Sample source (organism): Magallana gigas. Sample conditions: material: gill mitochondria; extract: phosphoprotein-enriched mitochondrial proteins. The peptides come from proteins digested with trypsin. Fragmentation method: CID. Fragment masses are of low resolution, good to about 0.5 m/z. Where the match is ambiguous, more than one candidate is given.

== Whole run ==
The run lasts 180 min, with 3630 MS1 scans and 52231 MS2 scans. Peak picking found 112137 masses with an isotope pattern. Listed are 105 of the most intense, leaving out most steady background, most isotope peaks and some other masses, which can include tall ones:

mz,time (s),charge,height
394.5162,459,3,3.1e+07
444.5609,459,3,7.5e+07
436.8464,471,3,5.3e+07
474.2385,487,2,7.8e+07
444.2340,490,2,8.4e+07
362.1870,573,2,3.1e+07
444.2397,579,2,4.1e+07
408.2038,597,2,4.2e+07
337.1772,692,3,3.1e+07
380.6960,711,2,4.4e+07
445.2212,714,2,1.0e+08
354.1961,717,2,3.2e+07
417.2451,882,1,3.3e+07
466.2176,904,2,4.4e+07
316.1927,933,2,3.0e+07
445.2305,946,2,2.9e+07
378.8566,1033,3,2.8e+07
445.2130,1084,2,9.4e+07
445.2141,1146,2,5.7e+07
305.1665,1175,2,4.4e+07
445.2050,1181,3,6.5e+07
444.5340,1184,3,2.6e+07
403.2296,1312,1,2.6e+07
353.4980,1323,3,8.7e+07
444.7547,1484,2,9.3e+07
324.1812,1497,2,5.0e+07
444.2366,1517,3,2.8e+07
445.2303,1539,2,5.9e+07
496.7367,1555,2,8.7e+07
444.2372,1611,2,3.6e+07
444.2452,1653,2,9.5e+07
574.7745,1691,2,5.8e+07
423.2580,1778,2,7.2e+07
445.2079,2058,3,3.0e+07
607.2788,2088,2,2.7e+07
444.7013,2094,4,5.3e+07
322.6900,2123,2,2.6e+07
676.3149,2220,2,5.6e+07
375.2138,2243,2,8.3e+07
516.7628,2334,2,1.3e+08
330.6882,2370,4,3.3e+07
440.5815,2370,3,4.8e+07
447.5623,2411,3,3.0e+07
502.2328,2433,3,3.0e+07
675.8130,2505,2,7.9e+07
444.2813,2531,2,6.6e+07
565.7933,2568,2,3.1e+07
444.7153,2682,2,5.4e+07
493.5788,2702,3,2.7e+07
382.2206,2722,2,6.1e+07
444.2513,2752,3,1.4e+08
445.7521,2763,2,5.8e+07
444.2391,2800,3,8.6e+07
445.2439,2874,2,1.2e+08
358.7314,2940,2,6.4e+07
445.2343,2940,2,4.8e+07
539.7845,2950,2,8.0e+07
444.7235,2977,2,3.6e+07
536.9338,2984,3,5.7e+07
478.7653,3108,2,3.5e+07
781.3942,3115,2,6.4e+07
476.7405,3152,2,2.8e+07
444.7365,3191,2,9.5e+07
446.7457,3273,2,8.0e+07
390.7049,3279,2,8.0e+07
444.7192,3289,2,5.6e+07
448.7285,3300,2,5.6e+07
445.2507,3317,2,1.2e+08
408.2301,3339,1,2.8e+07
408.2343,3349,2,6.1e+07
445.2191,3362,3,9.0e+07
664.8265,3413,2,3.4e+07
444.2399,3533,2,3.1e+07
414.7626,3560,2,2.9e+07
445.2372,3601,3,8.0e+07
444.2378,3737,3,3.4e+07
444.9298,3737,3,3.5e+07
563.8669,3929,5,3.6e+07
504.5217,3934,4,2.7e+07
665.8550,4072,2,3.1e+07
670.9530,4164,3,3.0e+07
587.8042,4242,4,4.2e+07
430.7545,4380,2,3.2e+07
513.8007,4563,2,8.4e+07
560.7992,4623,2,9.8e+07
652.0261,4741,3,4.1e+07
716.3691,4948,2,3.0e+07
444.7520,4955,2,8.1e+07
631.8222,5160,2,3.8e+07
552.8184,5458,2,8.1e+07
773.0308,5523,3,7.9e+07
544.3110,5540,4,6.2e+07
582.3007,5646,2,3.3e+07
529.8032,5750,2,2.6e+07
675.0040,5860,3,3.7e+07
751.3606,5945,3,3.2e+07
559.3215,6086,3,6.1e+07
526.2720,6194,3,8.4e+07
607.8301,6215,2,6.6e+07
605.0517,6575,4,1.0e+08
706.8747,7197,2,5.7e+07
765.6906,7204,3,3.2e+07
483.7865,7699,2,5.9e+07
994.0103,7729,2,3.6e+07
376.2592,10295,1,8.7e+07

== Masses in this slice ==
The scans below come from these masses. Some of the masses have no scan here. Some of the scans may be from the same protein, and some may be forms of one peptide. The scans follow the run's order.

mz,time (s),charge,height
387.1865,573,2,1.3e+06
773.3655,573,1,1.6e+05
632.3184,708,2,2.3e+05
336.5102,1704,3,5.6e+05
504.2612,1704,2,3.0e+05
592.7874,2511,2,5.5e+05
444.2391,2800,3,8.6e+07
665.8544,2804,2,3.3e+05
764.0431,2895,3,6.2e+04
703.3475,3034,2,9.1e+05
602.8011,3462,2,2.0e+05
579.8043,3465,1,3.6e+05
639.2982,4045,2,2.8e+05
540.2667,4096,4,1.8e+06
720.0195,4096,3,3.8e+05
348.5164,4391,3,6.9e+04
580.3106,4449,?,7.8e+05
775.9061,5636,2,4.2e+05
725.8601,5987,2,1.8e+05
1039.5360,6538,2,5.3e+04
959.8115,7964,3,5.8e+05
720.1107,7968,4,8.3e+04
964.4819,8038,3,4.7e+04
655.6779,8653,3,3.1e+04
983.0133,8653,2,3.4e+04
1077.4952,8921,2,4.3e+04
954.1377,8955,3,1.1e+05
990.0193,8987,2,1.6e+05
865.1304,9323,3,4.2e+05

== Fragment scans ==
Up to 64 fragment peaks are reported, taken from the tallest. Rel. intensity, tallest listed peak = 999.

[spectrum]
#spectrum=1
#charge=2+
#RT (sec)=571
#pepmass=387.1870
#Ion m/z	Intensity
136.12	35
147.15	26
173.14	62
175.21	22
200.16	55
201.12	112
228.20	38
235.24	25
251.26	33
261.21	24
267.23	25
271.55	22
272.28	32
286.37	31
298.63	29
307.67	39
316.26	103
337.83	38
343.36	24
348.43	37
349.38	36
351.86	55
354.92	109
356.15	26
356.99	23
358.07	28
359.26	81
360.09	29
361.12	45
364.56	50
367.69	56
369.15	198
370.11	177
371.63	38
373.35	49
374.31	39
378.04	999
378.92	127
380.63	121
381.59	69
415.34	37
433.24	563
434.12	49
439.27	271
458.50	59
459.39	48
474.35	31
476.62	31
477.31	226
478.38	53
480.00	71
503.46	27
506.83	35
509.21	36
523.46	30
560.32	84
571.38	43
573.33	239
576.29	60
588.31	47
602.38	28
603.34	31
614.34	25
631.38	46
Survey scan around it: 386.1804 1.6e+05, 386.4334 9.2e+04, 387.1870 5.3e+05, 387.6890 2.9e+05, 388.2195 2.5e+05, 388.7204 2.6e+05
Fragment matches: y1 (147.15), y3 (359.26), y5 (573.33), b2 (201.12), b3 (316.26), a2 (173.14), precursor-H2O^2 (378.04)
Peptide: EADVDPK
Estimated probability: 85%
Source protein: 5-azacytidine-induced protein 1 (CGI_10026607, K1QPF2, Magallana gigas)

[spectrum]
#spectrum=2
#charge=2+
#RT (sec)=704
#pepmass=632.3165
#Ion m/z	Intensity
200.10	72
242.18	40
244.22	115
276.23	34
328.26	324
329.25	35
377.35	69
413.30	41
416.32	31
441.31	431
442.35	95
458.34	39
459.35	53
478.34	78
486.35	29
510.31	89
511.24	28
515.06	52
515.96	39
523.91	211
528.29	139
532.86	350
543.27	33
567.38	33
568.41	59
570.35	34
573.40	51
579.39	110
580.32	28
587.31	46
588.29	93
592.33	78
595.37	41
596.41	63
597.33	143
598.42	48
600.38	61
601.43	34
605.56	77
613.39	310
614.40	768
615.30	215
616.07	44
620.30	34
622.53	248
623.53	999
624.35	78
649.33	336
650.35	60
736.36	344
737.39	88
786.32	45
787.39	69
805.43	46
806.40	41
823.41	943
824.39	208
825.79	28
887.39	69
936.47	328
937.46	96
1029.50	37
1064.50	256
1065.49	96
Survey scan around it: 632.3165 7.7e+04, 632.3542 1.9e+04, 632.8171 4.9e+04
Fragment matches: y2 (276.23), y3 (377.35), y4 (478.34), y5 (592.33), y6 (649.33), y7 (736.36), y8 (823.41), y9 (936.47), y10 (1064.50), y10^2 (532.86), y11^2 (568.41), b2 (200.10), b3 (328.26), b4 (441.31), b5 (528.29), b8 (786.32), b9 (887.39), y8-H2O (805.43), y10-H2O^2 (523.91), b5-H2O (510.31), b6-H2O (597.33), a4 (413.30), a6 (587.31), precursor-H2O^2 (623.53), b4+i (442.35), y6+i (650.35), y7+i (737.39), y8+i (824.39), y9+i (937.46), y10+i (1065.49)
Peptide: [+57.0215]-AAQISSGNTTTR
Estimated probability: 75%
Source protein: Uncharacterized protein (CGI_10028468, K1S2Y0, Magallana gigas), if the peptide is right

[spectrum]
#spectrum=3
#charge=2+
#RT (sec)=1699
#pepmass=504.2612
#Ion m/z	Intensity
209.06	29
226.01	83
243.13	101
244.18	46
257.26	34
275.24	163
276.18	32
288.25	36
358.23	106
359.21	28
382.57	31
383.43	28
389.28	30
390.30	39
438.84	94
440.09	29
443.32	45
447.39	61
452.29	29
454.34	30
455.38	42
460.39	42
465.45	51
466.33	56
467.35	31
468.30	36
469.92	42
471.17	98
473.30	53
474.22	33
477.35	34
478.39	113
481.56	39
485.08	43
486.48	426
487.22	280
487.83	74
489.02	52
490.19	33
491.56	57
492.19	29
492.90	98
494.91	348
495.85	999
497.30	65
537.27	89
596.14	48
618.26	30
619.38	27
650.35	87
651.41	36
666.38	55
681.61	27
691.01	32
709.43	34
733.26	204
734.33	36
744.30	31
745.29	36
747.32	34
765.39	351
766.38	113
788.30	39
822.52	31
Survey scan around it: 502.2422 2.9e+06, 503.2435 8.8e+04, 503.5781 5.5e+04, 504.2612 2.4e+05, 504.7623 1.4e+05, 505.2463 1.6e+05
Fragment matches: y2 (275.24), y3 (390.30), y4 (537.27), y5 (650.35), y6 (765.39), b2 (243.13), b3 (358.23), b4 (471.17), b5 (618.26), b6 (733.26), b2-NH3 (226.01), precursor-H2O^2 (494.91), b3+i (359.21), y5+i (651.41), b6+i (734.33), y6+i (766.38)
Peptide: NQDIFDKK
Estimated probability: 99%
Source protein: Zinc transporter 2 (A0A8W8NE17, Magallana gigas)

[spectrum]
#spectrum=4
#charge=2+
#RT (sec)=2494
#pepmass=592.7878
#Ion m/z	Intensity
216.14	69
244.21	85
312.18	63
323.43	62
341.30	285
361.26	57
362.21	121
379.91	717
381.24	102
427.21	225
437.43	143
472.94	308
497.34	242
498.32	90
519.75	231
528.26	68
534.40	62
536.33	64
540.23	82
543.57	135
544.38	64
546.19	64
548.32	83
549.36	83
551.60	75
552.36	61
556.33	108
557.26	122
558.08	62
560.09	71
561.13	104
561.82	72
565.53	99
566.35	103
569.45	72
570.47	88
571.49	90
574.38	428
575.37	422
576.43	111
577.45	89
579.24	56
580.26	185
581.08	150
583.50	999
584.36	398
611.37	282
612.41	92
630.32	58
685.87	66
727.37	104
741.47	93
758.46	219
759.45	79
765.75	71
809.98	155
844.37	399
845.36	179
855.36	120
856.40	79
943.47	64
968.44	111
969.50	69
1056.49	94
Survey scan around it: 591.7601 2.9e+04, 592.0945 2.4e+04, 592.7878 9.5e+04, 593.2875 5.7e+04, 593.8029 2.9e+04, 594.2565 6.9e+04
Fragment matches: y2 (244.21), y3 (341.30), y4 (497.34), y5 (611.37), y6 (758.46), y6^2 (379.91), y7^2 (437.43), y8^2 (472.94), b3 (312.18), b4 (427.21), b5 (574.38), b7 (844.37), b9^2 (519.75), y6-NH3 (741.47), y9-NH3 (1056.49), y9-H2O^2 (528.26), b5-H2O (556.33), b5-NH3 (557.26), a5 (546.19), precursor-H2O^2 (583.50), y4+i (498.32), y5+i (612.41), y6+i (759.45), b7+i (845.36)
Peptide: [-17.0265]-QEADFNRPPK
Estimated probability: 99%
Source protein: Uncharacterized protein (CGI_10028468, K1S2Y0, Magallana gigas)

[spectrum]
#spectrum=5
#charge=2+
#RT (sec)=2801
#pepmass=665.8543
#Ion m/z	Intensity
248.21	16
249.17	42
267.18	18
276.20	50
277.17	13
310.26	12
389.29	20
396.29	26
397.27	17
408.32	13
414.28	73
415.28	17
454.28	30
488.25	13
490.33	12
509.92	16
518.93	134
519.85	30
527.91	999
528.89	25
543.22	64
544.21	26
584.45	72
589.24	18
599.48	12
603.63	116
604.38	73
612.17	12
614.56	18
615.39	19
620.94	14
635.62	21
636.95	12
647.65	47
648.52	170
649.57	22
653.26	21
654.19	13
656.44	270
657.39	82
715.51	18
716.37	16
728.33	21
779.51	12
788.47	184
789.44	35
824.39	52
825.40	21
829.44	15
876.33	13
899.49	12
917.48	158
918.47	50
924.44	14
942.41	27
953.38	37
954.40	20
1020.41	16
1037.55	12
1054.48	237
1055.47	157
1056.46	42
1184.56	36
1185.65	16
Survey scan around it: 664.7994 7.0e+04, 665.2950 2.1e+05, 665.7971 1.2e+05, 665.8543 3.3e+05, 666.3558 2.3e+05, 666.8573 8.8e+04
Fragment matches: y2 (276.20), y5 (603.63), y7 (788.47), y8 (917.48), y9 (1054.48), y9^2 (527.91), b3 (414.28), b4 (543.22), b6 (728.33), b8 (942.41), b10 (1184.56), y9-H2O^2 (518.93), b3-H2O (396.29), a2 (249.17), precursor-H2O^2 (656.44), b3+i (415.28), b4+i (544.21), y7+i (789.44), y8+i (918.47), b10+i (1185.65)
Peptide: YIHEGQTLLEK
Estimated probability: 99%
Source protein: Uncharacterized protein (CGI_10028468, K1S2Y0, Magallana gigas)

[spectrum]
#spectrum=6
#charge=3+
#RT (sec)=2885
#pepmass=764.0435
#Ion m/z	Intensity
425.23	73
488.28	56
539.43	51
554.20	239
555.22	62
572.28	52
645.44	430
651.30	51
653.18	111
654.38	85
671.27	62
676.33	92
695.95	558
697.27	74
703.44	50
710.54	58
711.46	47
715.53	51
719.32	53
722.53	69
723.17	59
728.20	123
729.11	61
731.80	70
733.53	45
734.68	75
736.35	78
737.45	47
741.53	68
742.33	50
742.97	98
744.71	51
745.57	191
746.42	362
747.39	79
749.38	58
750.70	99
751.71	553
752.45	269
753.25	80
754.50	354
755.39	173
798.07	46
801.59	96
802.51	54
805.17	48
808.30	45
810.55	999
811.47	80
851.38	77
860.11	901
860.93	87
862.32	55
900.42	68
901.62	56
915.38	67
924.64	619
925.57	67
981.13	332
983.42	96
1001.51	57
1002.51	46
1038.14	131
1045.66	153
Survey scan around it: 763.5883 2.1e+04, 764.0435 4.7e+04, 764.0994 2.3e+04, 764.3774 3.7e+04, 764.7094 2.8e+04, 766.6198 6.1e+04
Fragment matches: y4 (488.28), y6 (676.33), y8 (862.32), y10^2 (539.43), y12^2 (645.44), y13^2 (695.95), y15^2 (810.55), y16^2 (860.11), y17^2 (924.64), y18^2 (981.13), y19^2 (1045.66), b6 (671.27), b8 (900.42), b9 (1001.51), y15-H2O^2 (801.59), b5-H2O (554.20), b6-H2O (653.18), b9-H2O (983.42), b5-H2O+i (555.22), b9+i (1002.51)
Peptide: EAELEVTQTPDSKGESTVQNK
Estimated probability: 90%
Source protein: PH domain-containing protein (A0A8W8LPI9, Magallana gigas)

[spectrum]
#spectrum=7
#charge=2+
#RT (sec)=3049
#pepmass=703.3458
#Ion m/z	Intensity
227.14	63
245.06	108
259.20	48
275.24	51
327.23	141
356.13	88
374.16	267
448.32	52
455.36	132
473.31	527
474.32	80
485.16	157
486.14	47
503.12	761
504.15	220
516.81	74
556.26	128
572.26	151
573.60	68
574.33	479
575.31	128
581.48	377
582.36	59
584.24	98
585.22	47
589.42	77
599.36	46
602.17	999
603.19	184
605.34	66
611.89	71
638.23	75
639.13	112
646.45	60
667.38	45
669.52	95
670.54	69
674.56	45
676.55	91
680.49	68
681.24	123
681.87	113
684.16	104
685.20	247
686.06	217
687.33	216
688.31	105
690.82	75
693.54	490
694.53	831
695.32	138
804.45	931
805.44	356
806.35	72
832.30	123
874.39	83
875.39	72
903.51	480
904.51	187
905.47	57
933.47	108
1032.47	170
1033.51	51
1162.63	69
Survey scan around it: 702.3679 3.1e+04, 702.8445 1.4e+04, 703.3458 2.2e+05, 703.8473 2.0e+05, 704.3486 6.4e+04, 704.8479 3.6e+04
Fragment matches: y2 (275.24), y4 (473.31), y5 (574.33), y7 (804.45), y8 (903.51), y9 (1032.47), y9^2 (516.81), y10^2 (581.48), y11^2 (639.13), b2 (245.06), b3 (374.16), b4 (503.12), b5 (602.17), b7 (832.30), b8 (933.47), y4-H2O (455.36), y5-H2O (556.26), y6-H2O (687.33), y10-H2O^2 (572.26), b2-H2O (227.14), b3-H2O (356.13), b4-H2O (485.16), b5-H2O (584.24), precursor-H2O^2 (694.53), y4+i (474.32), b4+i (504.15), y5+i (575.31), b5+i (603.19), y7+i (805.44), y8+i (904.51), y9+i (1033.51)
Peptide: [+42.0106]-SDEEVVMTPTKK
Estimated probability: 99%
Source protein: Uncharacterized protein (CGI_10028468, K1S2Y0, Magallana gigas)

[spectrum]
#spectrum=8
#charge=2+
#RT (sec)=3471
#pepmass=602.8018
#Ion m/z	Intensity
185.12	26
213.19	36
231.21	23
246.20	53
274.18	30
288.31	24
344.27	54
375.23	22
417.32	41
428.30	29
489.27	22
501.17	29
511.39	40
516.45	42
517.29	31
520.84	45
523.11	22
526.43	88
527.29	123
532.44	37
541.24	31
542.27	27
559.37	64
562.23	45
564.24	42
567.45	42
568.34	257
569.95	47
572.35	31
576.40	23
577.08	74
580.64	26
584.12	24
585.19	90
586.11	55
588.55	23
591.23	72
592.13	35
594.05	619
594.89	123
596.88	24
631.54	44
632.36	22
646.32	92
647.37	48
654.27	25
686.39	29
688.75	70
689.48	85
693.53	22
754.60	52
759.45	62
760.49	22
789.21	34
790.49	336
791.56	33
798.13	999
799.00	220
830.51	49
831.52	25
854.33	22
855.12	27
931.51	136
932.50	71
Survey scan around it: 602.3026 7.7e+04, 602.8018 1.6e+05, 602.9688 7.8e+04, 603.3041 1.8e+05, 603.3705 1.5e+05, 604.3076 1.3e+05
Fragment matches: y4 (517.29), y5 (646.32), y6 (759.45), y7 (830.51), y8 (931.51), b2 (274.18), b3 (375.23), b5 (559.37), b4-H2O (428.30), b5-H2O (541.24), a2 (246.20), precursor-H2O^2 (594.05), y5+i (647.37), y6+i (760.49), y7+i (831.52), y8+i (932.50)
Peptide: C[+57.0215]ITAIENVER
Estimated probability: 99%
Source protein: TNF receptor-associated factor 2 (CGI_10027674, K1Q4U1, Magallana gigas)

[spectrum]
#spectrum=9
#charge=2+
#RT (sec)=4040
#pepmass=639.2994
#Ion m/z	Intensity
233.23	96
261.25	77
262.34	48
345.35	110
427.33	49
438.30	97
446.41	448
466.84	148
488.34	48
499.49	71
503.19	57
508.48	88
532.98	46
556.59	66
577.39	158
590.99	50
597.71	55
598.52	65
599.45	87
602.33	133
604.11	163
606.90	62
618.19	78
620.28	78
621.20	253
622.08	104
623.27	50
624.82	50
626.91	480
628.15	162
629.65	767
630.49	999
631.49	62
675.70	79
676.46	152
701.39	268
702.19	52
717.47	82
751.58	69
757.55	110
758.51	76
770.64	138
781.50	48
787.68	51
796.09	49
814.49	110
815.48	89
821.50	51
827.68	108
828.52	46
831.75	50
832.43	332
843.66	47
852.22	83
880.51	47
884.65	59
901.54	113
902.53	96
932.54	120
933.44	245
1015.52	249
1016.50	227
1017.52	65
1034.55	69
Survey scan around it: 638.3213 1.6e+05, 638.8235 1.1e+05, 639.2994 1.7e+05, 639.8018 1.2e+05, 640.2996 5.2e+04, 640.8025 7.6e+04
Relative to scan 7, this peptide measures about 128.09 Da lighter. The peaks in common include that scan's b4, b5, b7 and b8. Moved by the same mass: that scan's y4 to 345.35 (y3 here), y5 to 446.41 (y4 here), y7 to 676.46 (y6 here).
Fragment matches: y3 (345.35), y4 (446.41), y5 (577.39), y6 (676.46), b4 (503.19), b5 (602.33), b6 (701.39), b7 (832.43), b8 (933.44), y7-H2O (757.55), y9-H2O^2 (508.48), b7-H2O (814.49), precursor-H2O^2 (630.49), b6+i (702.19)
Peptide: [+42.0106]-SDEEVVMTPTK
Estimated probability: 75%
Source protein: Uncharacterized protein (CGI_10028468, K1S2Y0, Magallana gigas), if the peptide is right

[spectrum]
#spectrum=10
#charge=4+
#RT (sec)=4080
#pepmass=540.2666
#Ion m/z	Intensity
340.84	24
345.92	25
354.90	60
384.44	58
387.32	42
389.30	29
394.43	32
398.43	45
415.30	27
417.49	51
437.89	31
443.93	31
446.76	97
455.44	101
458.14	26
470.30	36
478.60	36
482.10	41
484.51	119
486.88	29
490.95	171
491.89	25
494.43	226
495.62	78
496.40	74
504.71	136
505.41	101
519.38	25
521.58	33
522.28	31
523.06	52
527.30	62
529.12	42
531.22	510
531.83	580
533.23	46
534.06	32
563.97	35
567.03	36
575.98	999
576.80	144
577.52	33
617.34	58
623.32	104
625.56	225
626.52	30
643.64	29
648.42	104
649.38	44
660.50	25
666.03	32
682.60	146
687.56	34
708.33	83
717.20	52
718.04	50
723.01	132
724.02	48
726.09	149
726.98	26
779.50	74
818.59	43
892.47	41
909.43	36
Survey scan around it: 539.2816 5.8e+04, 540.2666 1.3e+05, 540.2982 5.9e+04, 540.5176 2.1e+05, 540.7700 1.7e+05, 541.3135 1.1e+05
Fragment matches: y4 (470.30), y9^2 (494.43), y10^2 (575.98), y11^2 (625.56), y12^2 (682.60), y13^2 (726.09), y13^3 (484.51), y17^3 (623.32), b4 (522.28), b6 (708.33), b8 (909.43), b9^2 (504.71), b8^2 or y12^3 (455.44)
Peptide: YKTEGESNVYTVGFIGEHK
Estimated probability: 99%
Source protein: Uncharacterized protein (CGI_10028468, K1S2Y0, Magallana gigas)

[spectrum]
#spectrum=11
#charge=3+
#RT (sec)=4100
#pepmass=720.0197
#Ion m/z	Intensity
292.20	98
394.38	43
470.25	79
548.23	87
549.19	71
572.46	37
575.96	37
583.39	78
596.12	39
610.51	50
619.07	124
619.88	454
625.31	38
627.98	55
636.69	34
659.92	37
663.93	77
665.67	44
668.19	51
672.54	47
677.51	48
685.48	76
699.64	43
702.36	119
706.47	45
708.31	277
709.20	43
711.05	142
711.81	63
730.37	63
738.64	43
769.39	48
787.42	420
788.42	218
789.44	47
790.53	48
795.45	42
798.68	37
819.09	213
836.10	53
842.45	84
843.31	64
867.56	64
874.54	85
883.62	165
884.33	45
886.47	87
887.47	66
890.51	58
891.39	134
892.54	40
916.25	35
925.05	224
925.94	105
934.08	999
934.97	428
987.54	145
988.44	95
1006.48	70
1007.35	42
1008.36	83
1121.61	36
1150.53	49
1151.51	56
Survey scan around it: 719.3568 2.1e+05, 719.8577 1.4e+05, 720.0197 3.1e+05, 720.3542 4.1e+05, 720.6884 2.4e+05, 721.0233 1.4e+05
Same neutral mass as scan 10, at another charge and at about the same time. Recurring here: scan 10's b6, y4, y10^2 and y11^2.
Fragment matches: y4 (470.25), y5 (583.39), y6 (730.37), y7 (787.42), y8 (886.47), y9 (987.54), y10 (1150.53), y10^2 (575.96), y11^2 (625.31), y14^2 (790.53), y15^2 (819.09), y16^2 (883.62), y17^2 (934.08), b2 (292.20), b6 (708.31), b7 (795.45), b9 (1008.36), b18^2 (1006.48), y7-H2O (769.39), y16-H2O^2 (874.54), y17-H2O^2 (925.05), b8-H2O (891.39), b6+i (709.20), b8-H2O+i (892.54), y9+i (988.44)
Peptide: YKTEGESNVYTVGFIGEHK
Estimated probability: 99%
Source protein: Uncharacterized protein (CGI_10028468, K1S2Y0, Magallana gigas)

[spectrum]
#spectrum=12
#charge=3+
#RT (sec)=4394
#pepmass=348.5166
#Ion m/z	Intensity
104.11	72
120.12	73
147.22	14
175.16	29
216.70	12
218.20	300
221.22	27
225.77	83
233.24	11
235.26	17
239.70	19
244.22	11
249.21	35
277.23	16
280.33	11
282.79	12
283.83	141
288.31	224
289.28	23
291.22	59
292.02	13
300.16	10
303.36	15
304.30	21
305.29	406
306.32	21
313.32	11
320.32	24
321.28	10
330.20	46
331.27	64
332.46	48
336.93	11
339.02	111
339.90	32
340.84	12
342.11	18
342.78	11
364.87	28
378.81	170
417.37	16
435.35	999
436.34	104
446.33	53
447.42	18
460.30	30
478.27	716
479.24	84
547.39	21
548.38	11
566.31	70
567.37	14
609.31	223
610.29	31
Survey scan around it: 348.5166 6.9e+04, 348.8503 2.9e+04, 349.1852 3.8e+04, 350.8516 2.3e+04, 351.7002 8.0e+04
Fragment matches: y1 (175.16), y2 (288.31), y3 (435.35), y3^2 (218.20), y4 (566.31), y4^2 (283.83), b3 (331.27), b4 (478.27), b5 (609.31), b5^2 (305.29), b6^2 (378.81), b4-H2O (460.30), immonium M (104.11), immonium F (120.12), y3+i (436.34), b4+i (479.24), y4+i (567.37), b5+i (610.29)
Peptide: KDSFMFIR
Estimated probability: 99%
Source protein: Uncharacterized protein (CGI_10028468, K1S2Y0, Magallana gigas)

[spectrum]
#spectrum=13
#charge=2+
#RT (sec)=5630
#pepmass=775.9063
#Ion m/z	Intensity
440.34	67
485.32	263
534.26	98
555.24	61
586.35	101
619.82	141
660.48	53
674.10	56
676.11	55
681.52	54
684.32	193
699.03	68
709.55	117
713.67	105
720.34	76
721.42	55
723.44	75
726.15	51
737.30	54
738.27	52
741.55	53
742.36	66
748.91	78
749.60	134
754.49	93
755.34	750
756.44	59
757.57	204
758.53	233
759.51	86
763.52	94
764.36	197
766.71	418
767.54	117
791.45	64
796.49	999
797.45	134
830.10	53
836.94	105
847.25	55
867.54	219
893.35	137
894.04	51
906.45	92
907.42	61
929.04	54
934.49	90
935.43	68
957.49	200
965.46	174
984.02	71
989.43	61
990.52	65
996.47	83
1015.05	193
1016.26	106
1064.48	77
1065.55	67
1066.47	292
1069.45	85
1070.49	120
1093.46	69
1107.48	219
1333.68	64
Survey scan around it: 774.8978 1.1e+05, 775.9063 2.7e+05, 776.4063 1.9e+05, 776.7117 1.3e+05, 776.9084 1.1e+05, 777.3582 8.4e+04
Fragment matches: y5 (485.32), y6 (586.35), y8 (796.49), y9 (867.54), y10 (996.47), y14^2 (720.34), b5 (555.24), b6 (684.32), b7 (755.34), b9 (965.46), b10 (1066.47), b13 (1333.68), y7-H2O (681.52), b7-H2O (737.30), precursor-H2O^2 (766.71), b7+i (756.44), y8+i (797.45)
Peptide: [-17.0265]-QLSDQEAPLTPGIAK
Estimated probability: 99%
Source protein: Uncharacterized protein (CGI_10028468, K1S2Y0, Magallana gigas)

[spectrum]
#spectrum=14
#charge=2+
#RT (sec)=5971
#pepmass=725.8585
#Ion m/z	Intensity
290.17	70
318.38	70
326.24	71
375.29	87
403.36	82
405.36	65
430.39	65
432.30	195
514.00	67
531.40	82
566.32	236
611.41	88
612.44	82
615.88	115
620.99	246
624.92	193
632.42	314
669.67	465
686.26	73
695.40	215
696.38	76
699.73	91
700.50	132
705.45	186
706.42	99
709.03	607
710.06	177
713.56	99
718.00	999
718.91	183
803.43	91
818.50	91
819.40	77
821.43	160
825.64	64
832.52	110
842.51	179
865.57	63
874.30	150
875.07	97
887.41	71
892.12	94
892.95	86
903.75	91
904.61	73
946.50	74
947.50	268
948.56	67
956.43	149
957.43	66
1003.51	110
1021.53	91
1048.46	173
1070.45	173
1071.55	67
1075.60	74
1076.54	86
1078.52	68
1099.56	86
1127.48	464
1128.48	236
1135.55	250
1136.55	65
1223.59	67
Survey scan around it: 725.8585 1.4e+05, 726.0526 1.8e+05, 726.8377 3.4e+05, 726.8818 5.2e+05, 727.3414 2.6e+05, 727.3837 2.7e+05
Fragment matches: no ion series assigned
Peptide: unassigned

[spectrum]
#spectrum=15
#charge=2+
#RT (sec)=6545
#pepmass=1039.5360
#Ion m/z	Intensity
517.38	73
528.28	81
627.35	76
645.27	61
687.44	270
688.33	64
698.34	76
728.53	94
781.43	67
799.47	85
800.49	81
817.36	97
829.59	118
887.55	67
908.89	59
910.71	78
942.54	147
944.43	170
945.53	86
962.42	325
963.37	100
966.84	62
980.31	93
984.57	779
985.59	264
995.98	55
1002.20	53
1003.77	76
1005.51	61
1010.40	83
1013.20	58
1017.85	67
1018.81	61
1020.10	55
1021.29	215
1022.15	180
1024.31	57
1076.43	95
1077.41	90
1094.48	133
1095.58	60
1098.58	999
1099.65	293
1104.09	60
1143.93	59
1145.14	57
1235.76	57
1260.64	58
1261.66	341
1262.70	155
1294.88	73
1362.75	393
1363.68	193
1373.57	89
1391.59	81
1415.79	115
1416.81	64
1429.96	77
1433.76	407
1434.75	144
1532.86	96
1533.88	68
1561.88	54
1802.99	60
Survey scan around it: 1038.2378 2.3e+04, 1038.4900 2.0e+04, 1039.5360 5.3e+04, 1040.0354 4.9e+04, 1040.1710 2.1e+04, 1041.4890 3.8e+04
Fragment matches: y4 (517.38), y6 (687.44), y7 (800.49), y8 (887.55), y9 (984.57), y10 (1098.58), y11 (1261.66), y12 (1362.75), y13 (1433.76), y14 (1532.86), y18^2 (995.98), b6 (645.27), b8 (817.36), b9 (980.31), b10 (1094.48), b13 (1391.59), b15 (1561.88), b17 (1802.99), y13-H2O (1415.79), b5-H2O (528.28), b6-H2O (627.35), b7-H2O (698.34), b8-H2O (799.47), b9-H2O (962.42), b10-H2O (1076.43), b12-H2O (1260.64), b13-H2O (1373.57), b9-H2O+i (963.37), y9+i (985.59), b10+i (1095.58), y10+i (1099.65), y11+i (1262.70), y12+i (1363.68), y13+i (1434.75), y14+i (1533.88)
Peptide: SESIEVATYNPSLGLQLEK
Estimated probability: 99%
Source protein: G-protein coupled receptors family 3 profile domain-containing protein (A0A8W8K3N8, Magallana gigas)

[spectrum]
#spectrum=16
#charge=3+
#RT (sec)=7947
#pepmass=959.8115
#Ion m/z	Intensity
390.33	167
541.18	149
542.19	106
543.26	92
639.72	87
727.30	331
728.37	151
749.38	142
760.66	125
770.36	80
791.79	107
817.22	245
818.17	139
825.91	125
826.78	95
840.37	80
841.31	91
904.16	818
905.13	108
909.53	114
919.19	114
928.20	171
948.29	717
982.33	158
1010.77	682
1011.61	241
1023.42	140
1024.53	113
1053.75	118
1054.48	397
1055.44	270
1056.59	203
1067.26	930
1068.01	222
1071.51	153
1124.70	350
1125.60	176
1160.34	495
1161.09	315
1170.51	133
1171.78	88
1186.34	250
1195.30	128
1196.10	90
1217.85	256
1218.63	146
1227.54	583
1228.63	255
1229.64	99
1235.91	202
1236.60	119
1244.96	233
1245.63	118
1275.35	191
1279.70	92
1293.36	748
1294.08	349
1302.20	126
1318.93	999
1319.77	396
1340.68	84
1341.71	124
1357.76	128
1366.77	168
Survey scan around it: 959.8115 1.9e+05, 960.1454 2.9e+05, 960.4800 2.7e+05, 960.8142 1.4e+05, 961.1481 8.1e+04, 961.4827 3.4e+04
Fragment matches: y3 (390.33), y6 (749.38), y7 (909.53), y8 (1023.42), y9 (1170.51), y10 (1227.54), y11 (1340.68), y13^2 (791.79), y15^2 (904.16), y16^2 (982.33), y17^2 (1010.77), y18^2 (1067.26), y19^2 (1124.70), y20^2 (1160.34), y21^2 (1217.85), y22^2 (1275.35), y23^2 (1318.93), b10 (1071.51), b15^2 (825.91), b17^2 (928.20), b21^2 (1195.30), b22^2 (1244.96), b23^2 (1302.20), b5-H2O (541.18), b7-H2O (727.30), b8-H2O (840.37), b8-NH3 (841.31), b10-NH3 (1054.48), b17-H2O^2 (919.19), b23-H2O^2 (1293.36), b7-H2O+i (728.37), y8+i (1024.53), b10-NH3+i (1055.44), y10+i (1228.63)
Peptide: QISDDADLGRPQLQIGFNC[+57.0215]FLVDQK
Estimated probability: 99%
Source protein: Uncharacterized protein (CGI_10028468, K1S2Y0, Magallana gigas)

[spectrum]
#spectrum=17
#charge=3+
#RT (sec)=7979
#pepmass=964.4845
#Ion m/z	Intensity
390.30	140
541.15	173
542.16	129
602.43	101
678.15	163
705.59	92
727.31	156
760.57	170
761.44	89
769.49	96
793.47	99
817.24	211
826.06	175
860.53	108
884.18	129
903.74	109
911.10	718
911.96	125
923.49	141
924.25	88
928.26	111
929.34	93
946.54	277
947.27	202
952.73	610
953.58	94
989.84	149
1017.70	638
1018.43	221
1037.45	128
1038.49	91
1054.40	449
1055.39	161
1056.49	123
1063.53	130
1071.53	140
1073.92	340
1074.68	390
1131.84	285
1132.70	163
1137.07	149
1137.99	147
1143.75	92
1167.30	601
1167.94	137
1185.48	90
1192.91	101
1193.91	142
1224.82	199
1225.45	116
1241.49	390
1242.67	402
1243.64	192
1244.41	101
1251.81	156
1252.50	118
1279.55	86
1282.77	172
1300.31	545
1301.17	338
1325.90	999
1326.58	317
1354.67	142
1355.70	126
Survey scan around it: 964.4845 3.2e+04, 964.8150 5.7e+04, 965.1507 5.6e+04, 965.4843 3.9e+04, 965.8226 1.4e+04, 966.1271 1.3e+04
Compared with scan 16, this peptide measures about 14.02 Da heavier. The peaks in common include that scan's b10, b15^2, b17^2 and y3. Shifted by that mass, divided by the ion's charge: that scan's b22^2 to 1251.81, y7 to 923.49, y8 to 1037.45, y10 to 1241.49, y11 to 1354.67.
Fragment matches: y3 (390.30), y5 (602.43), y7 (923.49), y8 (1037.45), y10 (1241.49), y11 (1354.67), y15^2 (911.10), y17^2 (1017.70), y18^2 (1073.92), y19^2 (1131.84), y20^2 (1167.30), y21^2 (1224.82), y23^2 (1325.90), b10 (1071.53), b13^2 (705.59), b14^2 (769.49), b15^2 (826.06), b17^2 (928.26), b22^2 (1251.81), b5-H2O (541.15), b7-H2O (727.31), b10-NH3 (1054.40), b14-H2O^2 (760.57), b22-H2O^2 (1242.67), b23-H2O^2 (1300.31), y8+i (1038.49), b10-NH3+i (1055.39), y11+i (1355.70)
Peptide: QISDDADLGRPQLQIGFNC[+71.0371]FLVDQK
Estimated probability: 70%
Source protein: Uncharacterized protein (CGI_10028468, K1S2Y0, Magallana gigas), if the peptide is right

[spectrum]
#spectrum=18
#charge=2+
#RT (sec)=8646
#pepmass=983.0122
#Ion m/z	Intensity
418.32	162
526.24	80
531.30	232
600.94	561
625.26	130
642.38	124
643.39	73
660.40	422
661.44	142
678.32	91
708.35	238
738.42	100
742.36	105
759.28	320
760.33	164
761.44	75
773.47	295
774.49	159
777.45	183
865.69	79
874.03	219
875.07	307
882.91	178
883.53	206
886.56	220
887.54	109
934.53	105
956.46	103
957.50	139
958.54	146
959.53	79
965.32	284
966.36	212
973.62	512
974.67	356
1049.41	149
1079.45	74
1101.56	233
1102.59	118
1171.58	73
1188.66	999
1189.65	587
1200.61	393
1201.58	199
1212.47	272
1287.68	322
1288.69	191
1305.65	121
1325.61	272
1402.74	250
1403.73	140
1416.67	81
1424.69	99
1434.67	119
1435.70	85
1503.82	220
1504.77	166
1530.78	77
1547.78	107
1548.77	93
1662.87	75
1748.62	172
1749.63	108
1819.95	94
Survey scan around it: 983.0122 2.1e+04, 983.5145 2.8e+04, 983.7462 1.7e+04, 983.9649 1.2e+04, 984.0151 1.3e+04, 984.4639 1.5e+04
Fragment matches: y4 (418.32), y5 (531.30), y6 (660.40), y7 (773.47), y8 (886.56), y9 (973.62), y10 (1101.56), y11 (1188.66), y12 (1287.68), y13 (1402.74), y14 (1503.82), y16^2 (882.91), b6 (678.32), b7 (777.45), b10 (1079.45), b12 (1305.65), b13 (1434.67), b14 (1547.78), b15 (1662.87), y6-H2O (642.38), y9-NH3 (956.46), y11-NH3 (1171.58), y16-H2O^2 (874.03), b7-H2O (759.28), b13-H2O (1416.67), b14-NH3 (1530.78), y6+i (661.44), y7+i (774.49), y8+i (887.54), y9+i (974.67), y10+i (1102.59), y11+i (1189.65), y13+i (1403.73), b13+i (1435.70), y14+i (1504.77), b14+i (1548.77)
Peptide: TVNFTDVSQSLLEIDGVK
Estimated probability: 99%
Source protein: a variant or close relative of Zinc transporter 2 (A0A8W8NE17, Magallana gigas)

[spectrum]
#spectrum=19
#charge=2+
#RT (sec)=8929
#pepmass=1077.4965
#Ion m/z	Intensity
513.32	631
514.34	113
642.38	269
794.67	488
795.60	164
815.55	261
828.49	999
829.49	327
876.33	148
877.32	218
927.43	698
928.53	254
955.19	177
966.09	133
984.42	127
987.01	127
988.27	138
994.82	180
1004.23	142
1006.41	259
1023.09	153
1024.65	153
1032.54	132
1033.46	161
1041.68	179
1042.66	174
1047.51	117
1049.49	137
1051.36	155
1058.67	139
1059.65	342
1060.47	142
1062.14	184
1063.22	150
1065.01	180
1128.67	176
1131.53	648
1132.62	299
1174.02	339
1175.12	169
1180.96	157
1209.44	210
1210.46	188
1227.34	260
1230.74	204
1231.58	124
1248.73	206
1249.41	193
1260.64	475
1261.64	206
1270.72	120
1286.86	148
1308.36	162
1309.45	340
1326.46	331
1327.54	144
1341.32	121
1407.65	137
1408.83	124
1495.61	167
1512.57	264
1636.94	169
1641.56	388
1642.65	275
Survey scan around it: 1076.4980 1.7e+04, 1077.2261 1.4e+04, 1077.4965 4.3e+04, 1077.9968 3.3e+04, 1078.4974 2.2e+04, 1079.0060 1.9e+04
Fragment matches: y5 (513.32), y6 (642.38), y7 (828.49), y8 (927.43), y10 (1131.53), y11 (1260.64), y12 (1407.65), b10 (1227.34), b11 (1326.46), b12 (1512.57), b13 (1641.56), b7-H2O (876.33), b7-NH3 (877.32), b10-H2O (1209.44), b11-NH3 (1309.45), b12-NH3 (1495.61), y5+i (514.34), y7+i (829.49), y8+i (928.53), y10+i (1132.62), b10-H2O+i (1210.46), y11+i (1261.64), b11+i (1327.54), y12+i (1408.83), b13+i (1642.65)
Peptide: EDIC[+57.0215]DNFEGFVWEPAVVK
Estimated probability: 99%
Source protein: T-complex protein 1 subunit eta (A0A8W8IMT1, Magallana gigas)

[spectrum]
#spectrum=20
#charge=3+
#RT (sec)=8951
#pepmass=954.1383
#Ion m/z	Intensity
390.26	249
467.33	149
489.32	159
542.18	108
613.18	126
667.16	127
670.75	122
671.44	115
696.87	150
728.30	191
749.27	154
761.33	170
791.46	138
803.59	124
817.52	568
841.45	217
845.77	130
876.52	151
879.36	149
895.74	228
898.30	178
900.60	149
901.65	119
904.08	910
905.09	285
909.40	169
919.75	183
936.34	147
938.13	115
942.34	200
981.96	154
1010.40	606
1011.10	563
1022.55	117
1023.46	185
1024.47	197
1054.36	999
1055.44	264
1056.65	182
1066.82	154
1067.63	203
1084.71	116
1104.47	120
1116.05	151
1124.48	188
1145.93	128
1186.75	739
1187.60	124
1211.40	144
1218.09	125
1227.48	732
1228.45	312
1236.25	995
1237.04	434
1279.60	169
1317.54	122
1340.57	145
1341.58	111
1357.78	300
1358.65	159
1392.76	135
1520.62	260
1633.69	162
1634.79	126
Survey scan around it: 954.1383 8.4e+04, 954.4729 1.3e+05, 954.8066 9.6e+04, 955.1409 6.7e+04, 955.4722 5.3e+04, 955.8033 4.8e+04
Against scan 16, this peptide measures about 17.02 Da lighter. The peaks in common include that scan's y10, y11, y13^2, y15^2, y16^2, y17^2, y19^2 and y21^2. Moved by the same mass, divided by the ion's charge: that scan's b10 to 1054.36, b15^2 to 817.52, b17^2 to 919.75, b21^2 to 1186.75, b22^2 to 1236.25.
Fragment matches: y3 (390.26), y4 (489.32), y6 (749.27), y7 (909.40), y8 (1023.46), y10 (1227.48), y11 (1340.57), y13^2 (791.46), y15^2 (904.08), y16^2 (981.96), y17^2 (1010.40), y19^2 (1124.48), y21^2 (1218.09), b5 (542.18), b6 (613.18), b7 (728.30), b8 (841.45), b9 (898.30), b10 (1054.36), b12 (1279.60), b13 (1392.76), b13^2 (696.87), b14 (1520.62), b14^2 (761.33), b15 (1633.69), b15^2 (817.52), b16^2 (845.77), b17^2 (919.75), b21^2 (1186.75), b22^2 (1236.25), b24^2 (1357.78), b10+i (1055.44), y10+i (1228.45), y11+i (1341.58), b15+i (1634.79)
Peptide: [-17.0265]-QISDDADLGRPQLQIGFNC[+57.0215]FLVDQK
Estimated probability: 99%
Source protein: Uncharacterized protein (CGI_10028468, K1S2Y0, Magallana gigas)

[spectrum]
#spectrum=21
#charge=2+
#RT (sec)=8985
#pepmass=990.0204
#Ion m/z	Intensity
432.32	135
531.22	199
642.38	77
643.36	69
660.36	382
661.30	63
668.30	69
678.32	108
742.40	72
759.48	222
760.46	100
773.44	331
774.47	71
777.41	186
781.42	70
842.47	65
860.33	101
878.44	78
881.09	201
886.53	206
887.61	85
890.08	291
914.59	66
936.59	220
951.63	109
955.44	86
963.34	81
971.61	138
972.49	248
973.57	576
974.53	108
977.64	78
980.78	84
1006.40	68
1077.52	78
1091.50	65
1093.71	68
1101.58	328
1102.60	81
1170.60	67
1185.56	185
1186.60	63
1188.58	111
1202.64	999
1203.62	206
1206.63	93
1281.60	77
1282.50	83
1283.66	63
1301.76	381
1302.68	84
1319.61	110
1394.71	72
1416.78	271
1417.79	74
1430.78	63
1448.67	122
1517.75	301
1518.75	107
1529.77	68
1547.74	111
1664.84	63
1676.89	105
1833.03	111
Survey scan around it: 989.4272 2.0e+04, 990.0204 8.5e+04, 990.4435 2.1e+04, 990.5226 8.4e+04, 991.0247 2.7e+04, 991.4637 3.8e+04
Fragment matches: no ion series assigned
Peptide: no confident match

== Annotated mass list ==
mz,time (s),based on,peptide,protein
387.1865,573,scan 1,EADVDPK,5-azacytidine-induced protein 1 (K1QPF2)
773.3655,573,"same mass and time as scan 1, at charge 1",EADVDPK,5-azacytidine-induced protein 1 (K1QPF2)
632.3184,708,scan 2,[+57.0215]-AAQISSGNTTTR (uncertain),"Uncharacterized protein (K1S2Y0), if the peptide is right"
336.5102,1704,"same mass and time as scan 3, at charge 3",NQDIFDKK,Zinc transporter 2 (A0A8W8NE17)
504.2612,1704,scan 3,NQDIFDKK,Zinc transporter 2 (A0A8W8NE17)
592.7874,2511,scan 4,[-17.0265]-QEADFNRPPK,Uncharacterized protein (K1S2Y0)
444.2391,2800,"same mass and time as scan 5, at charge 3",YIHEGQTLLEK,Uncharacterized protein (K1S2Y0)
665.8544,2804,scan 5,YIHEGQTLLEK,Uncharacterized protein (K1S2Y0)
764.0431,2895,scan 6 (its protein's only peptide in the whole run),EAELEVTQTPDSKGESTVQNK,PH domain-containing protein (A0A8W8LPI9) (rests on one peptide)
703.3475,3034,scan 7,[+42.0106]-SDEEVVMTPTKK,Uncharacterized protein (K1S2Y0)
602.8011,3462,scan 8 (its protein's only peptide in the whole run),C[+57.0215]ITAIENVER,TNF receptor-associated factor 2 (K1Q4U1) (rests on one peptide)
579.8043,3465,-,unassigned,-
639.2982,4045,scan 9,[+42.0106]-SDEEVVMTPTK (uncertain),"Uncharacterized protein (K1S2Y0), if the peptide is right"
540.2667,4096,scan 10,YKTEGESNVYTVGFIGEHK,Uncharacterized protein (K1S2Y0)
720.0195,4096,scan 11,YKTEGESNVYTVGFIGEHK,Uncharacterized protein (K1S2Y0)
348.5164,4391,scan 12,KDSFMFIR,Uncharacterized protein (K1S2Y0)
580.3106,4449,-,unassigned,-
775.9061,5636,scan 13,[-17.0265]-QLSDQEAPLTPGIAK,Uncharacterized protein (K1S2Y0)
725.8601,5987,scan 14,unassigned,-
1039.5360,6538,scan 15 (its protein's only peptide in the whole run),SESIEVATYNPSLGLQLEK,G-protein coupled receptors family 3 profile domain-containing protein (A0A8W8K3N8) (rests on one peptide)
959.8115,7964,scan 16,QISDDADLGRPQLQIGFNC[+57.0215]FLVDQK,Uncharacterized protein (K1S2Y0)
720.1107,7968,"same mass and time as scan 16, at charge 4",QISDDADLGRPQLQIGFNC[+57.0215]FLVDQK,Uncharacterized protein (K1S2Y0)
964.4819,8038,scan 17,QISDDADLGRPQLQIGFNC[+71.0371]FLVDQK (uncertain),"Uncharacterized protein (K1S2Y0), if the peptide is right"
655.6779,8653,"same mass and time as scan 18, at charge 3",TVNFTDVSQSLLEIDGVK,a variant or close relative of Zinc transporter 2 (A0A8W8NE17)
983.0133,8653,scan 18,TVNFTDVSQSLLEIDGVK,a variant or close relative of Zinc transporter 2 (A0A8W8NE17)
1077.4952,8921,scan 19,EDIC[+57.0215]DNFEGFVWEPAVVK,T-complex protein 1 subunit eta (A0A8W8IMT1)
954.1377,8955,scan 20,[-17.0265]-QISDDADLGRPQLQIGFNC[+57.0215]FLVDQK,Uncharacterized protein (K1S2Y0)
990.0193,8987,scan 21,unassigned,-
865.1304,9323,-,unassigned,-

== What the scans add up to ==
- Scans 3 and 18: 2 peptides of Zinc transporter 2 (A0A8W8NE17, Magallana gigas) or of its close relatives.
- Scans 4, 5, 7, 10, 11, 12, 13, 16 and 20: 7 peptides of Uncharacterized protein (CGI_10028468, K1S2Y0, Magallana gigas). These scans cover residues 45-56, 94-118, 191-205, 325-343, 466-486 and 567-574 of its 617 residues. Scans 2, 9 and 17 may belong here too.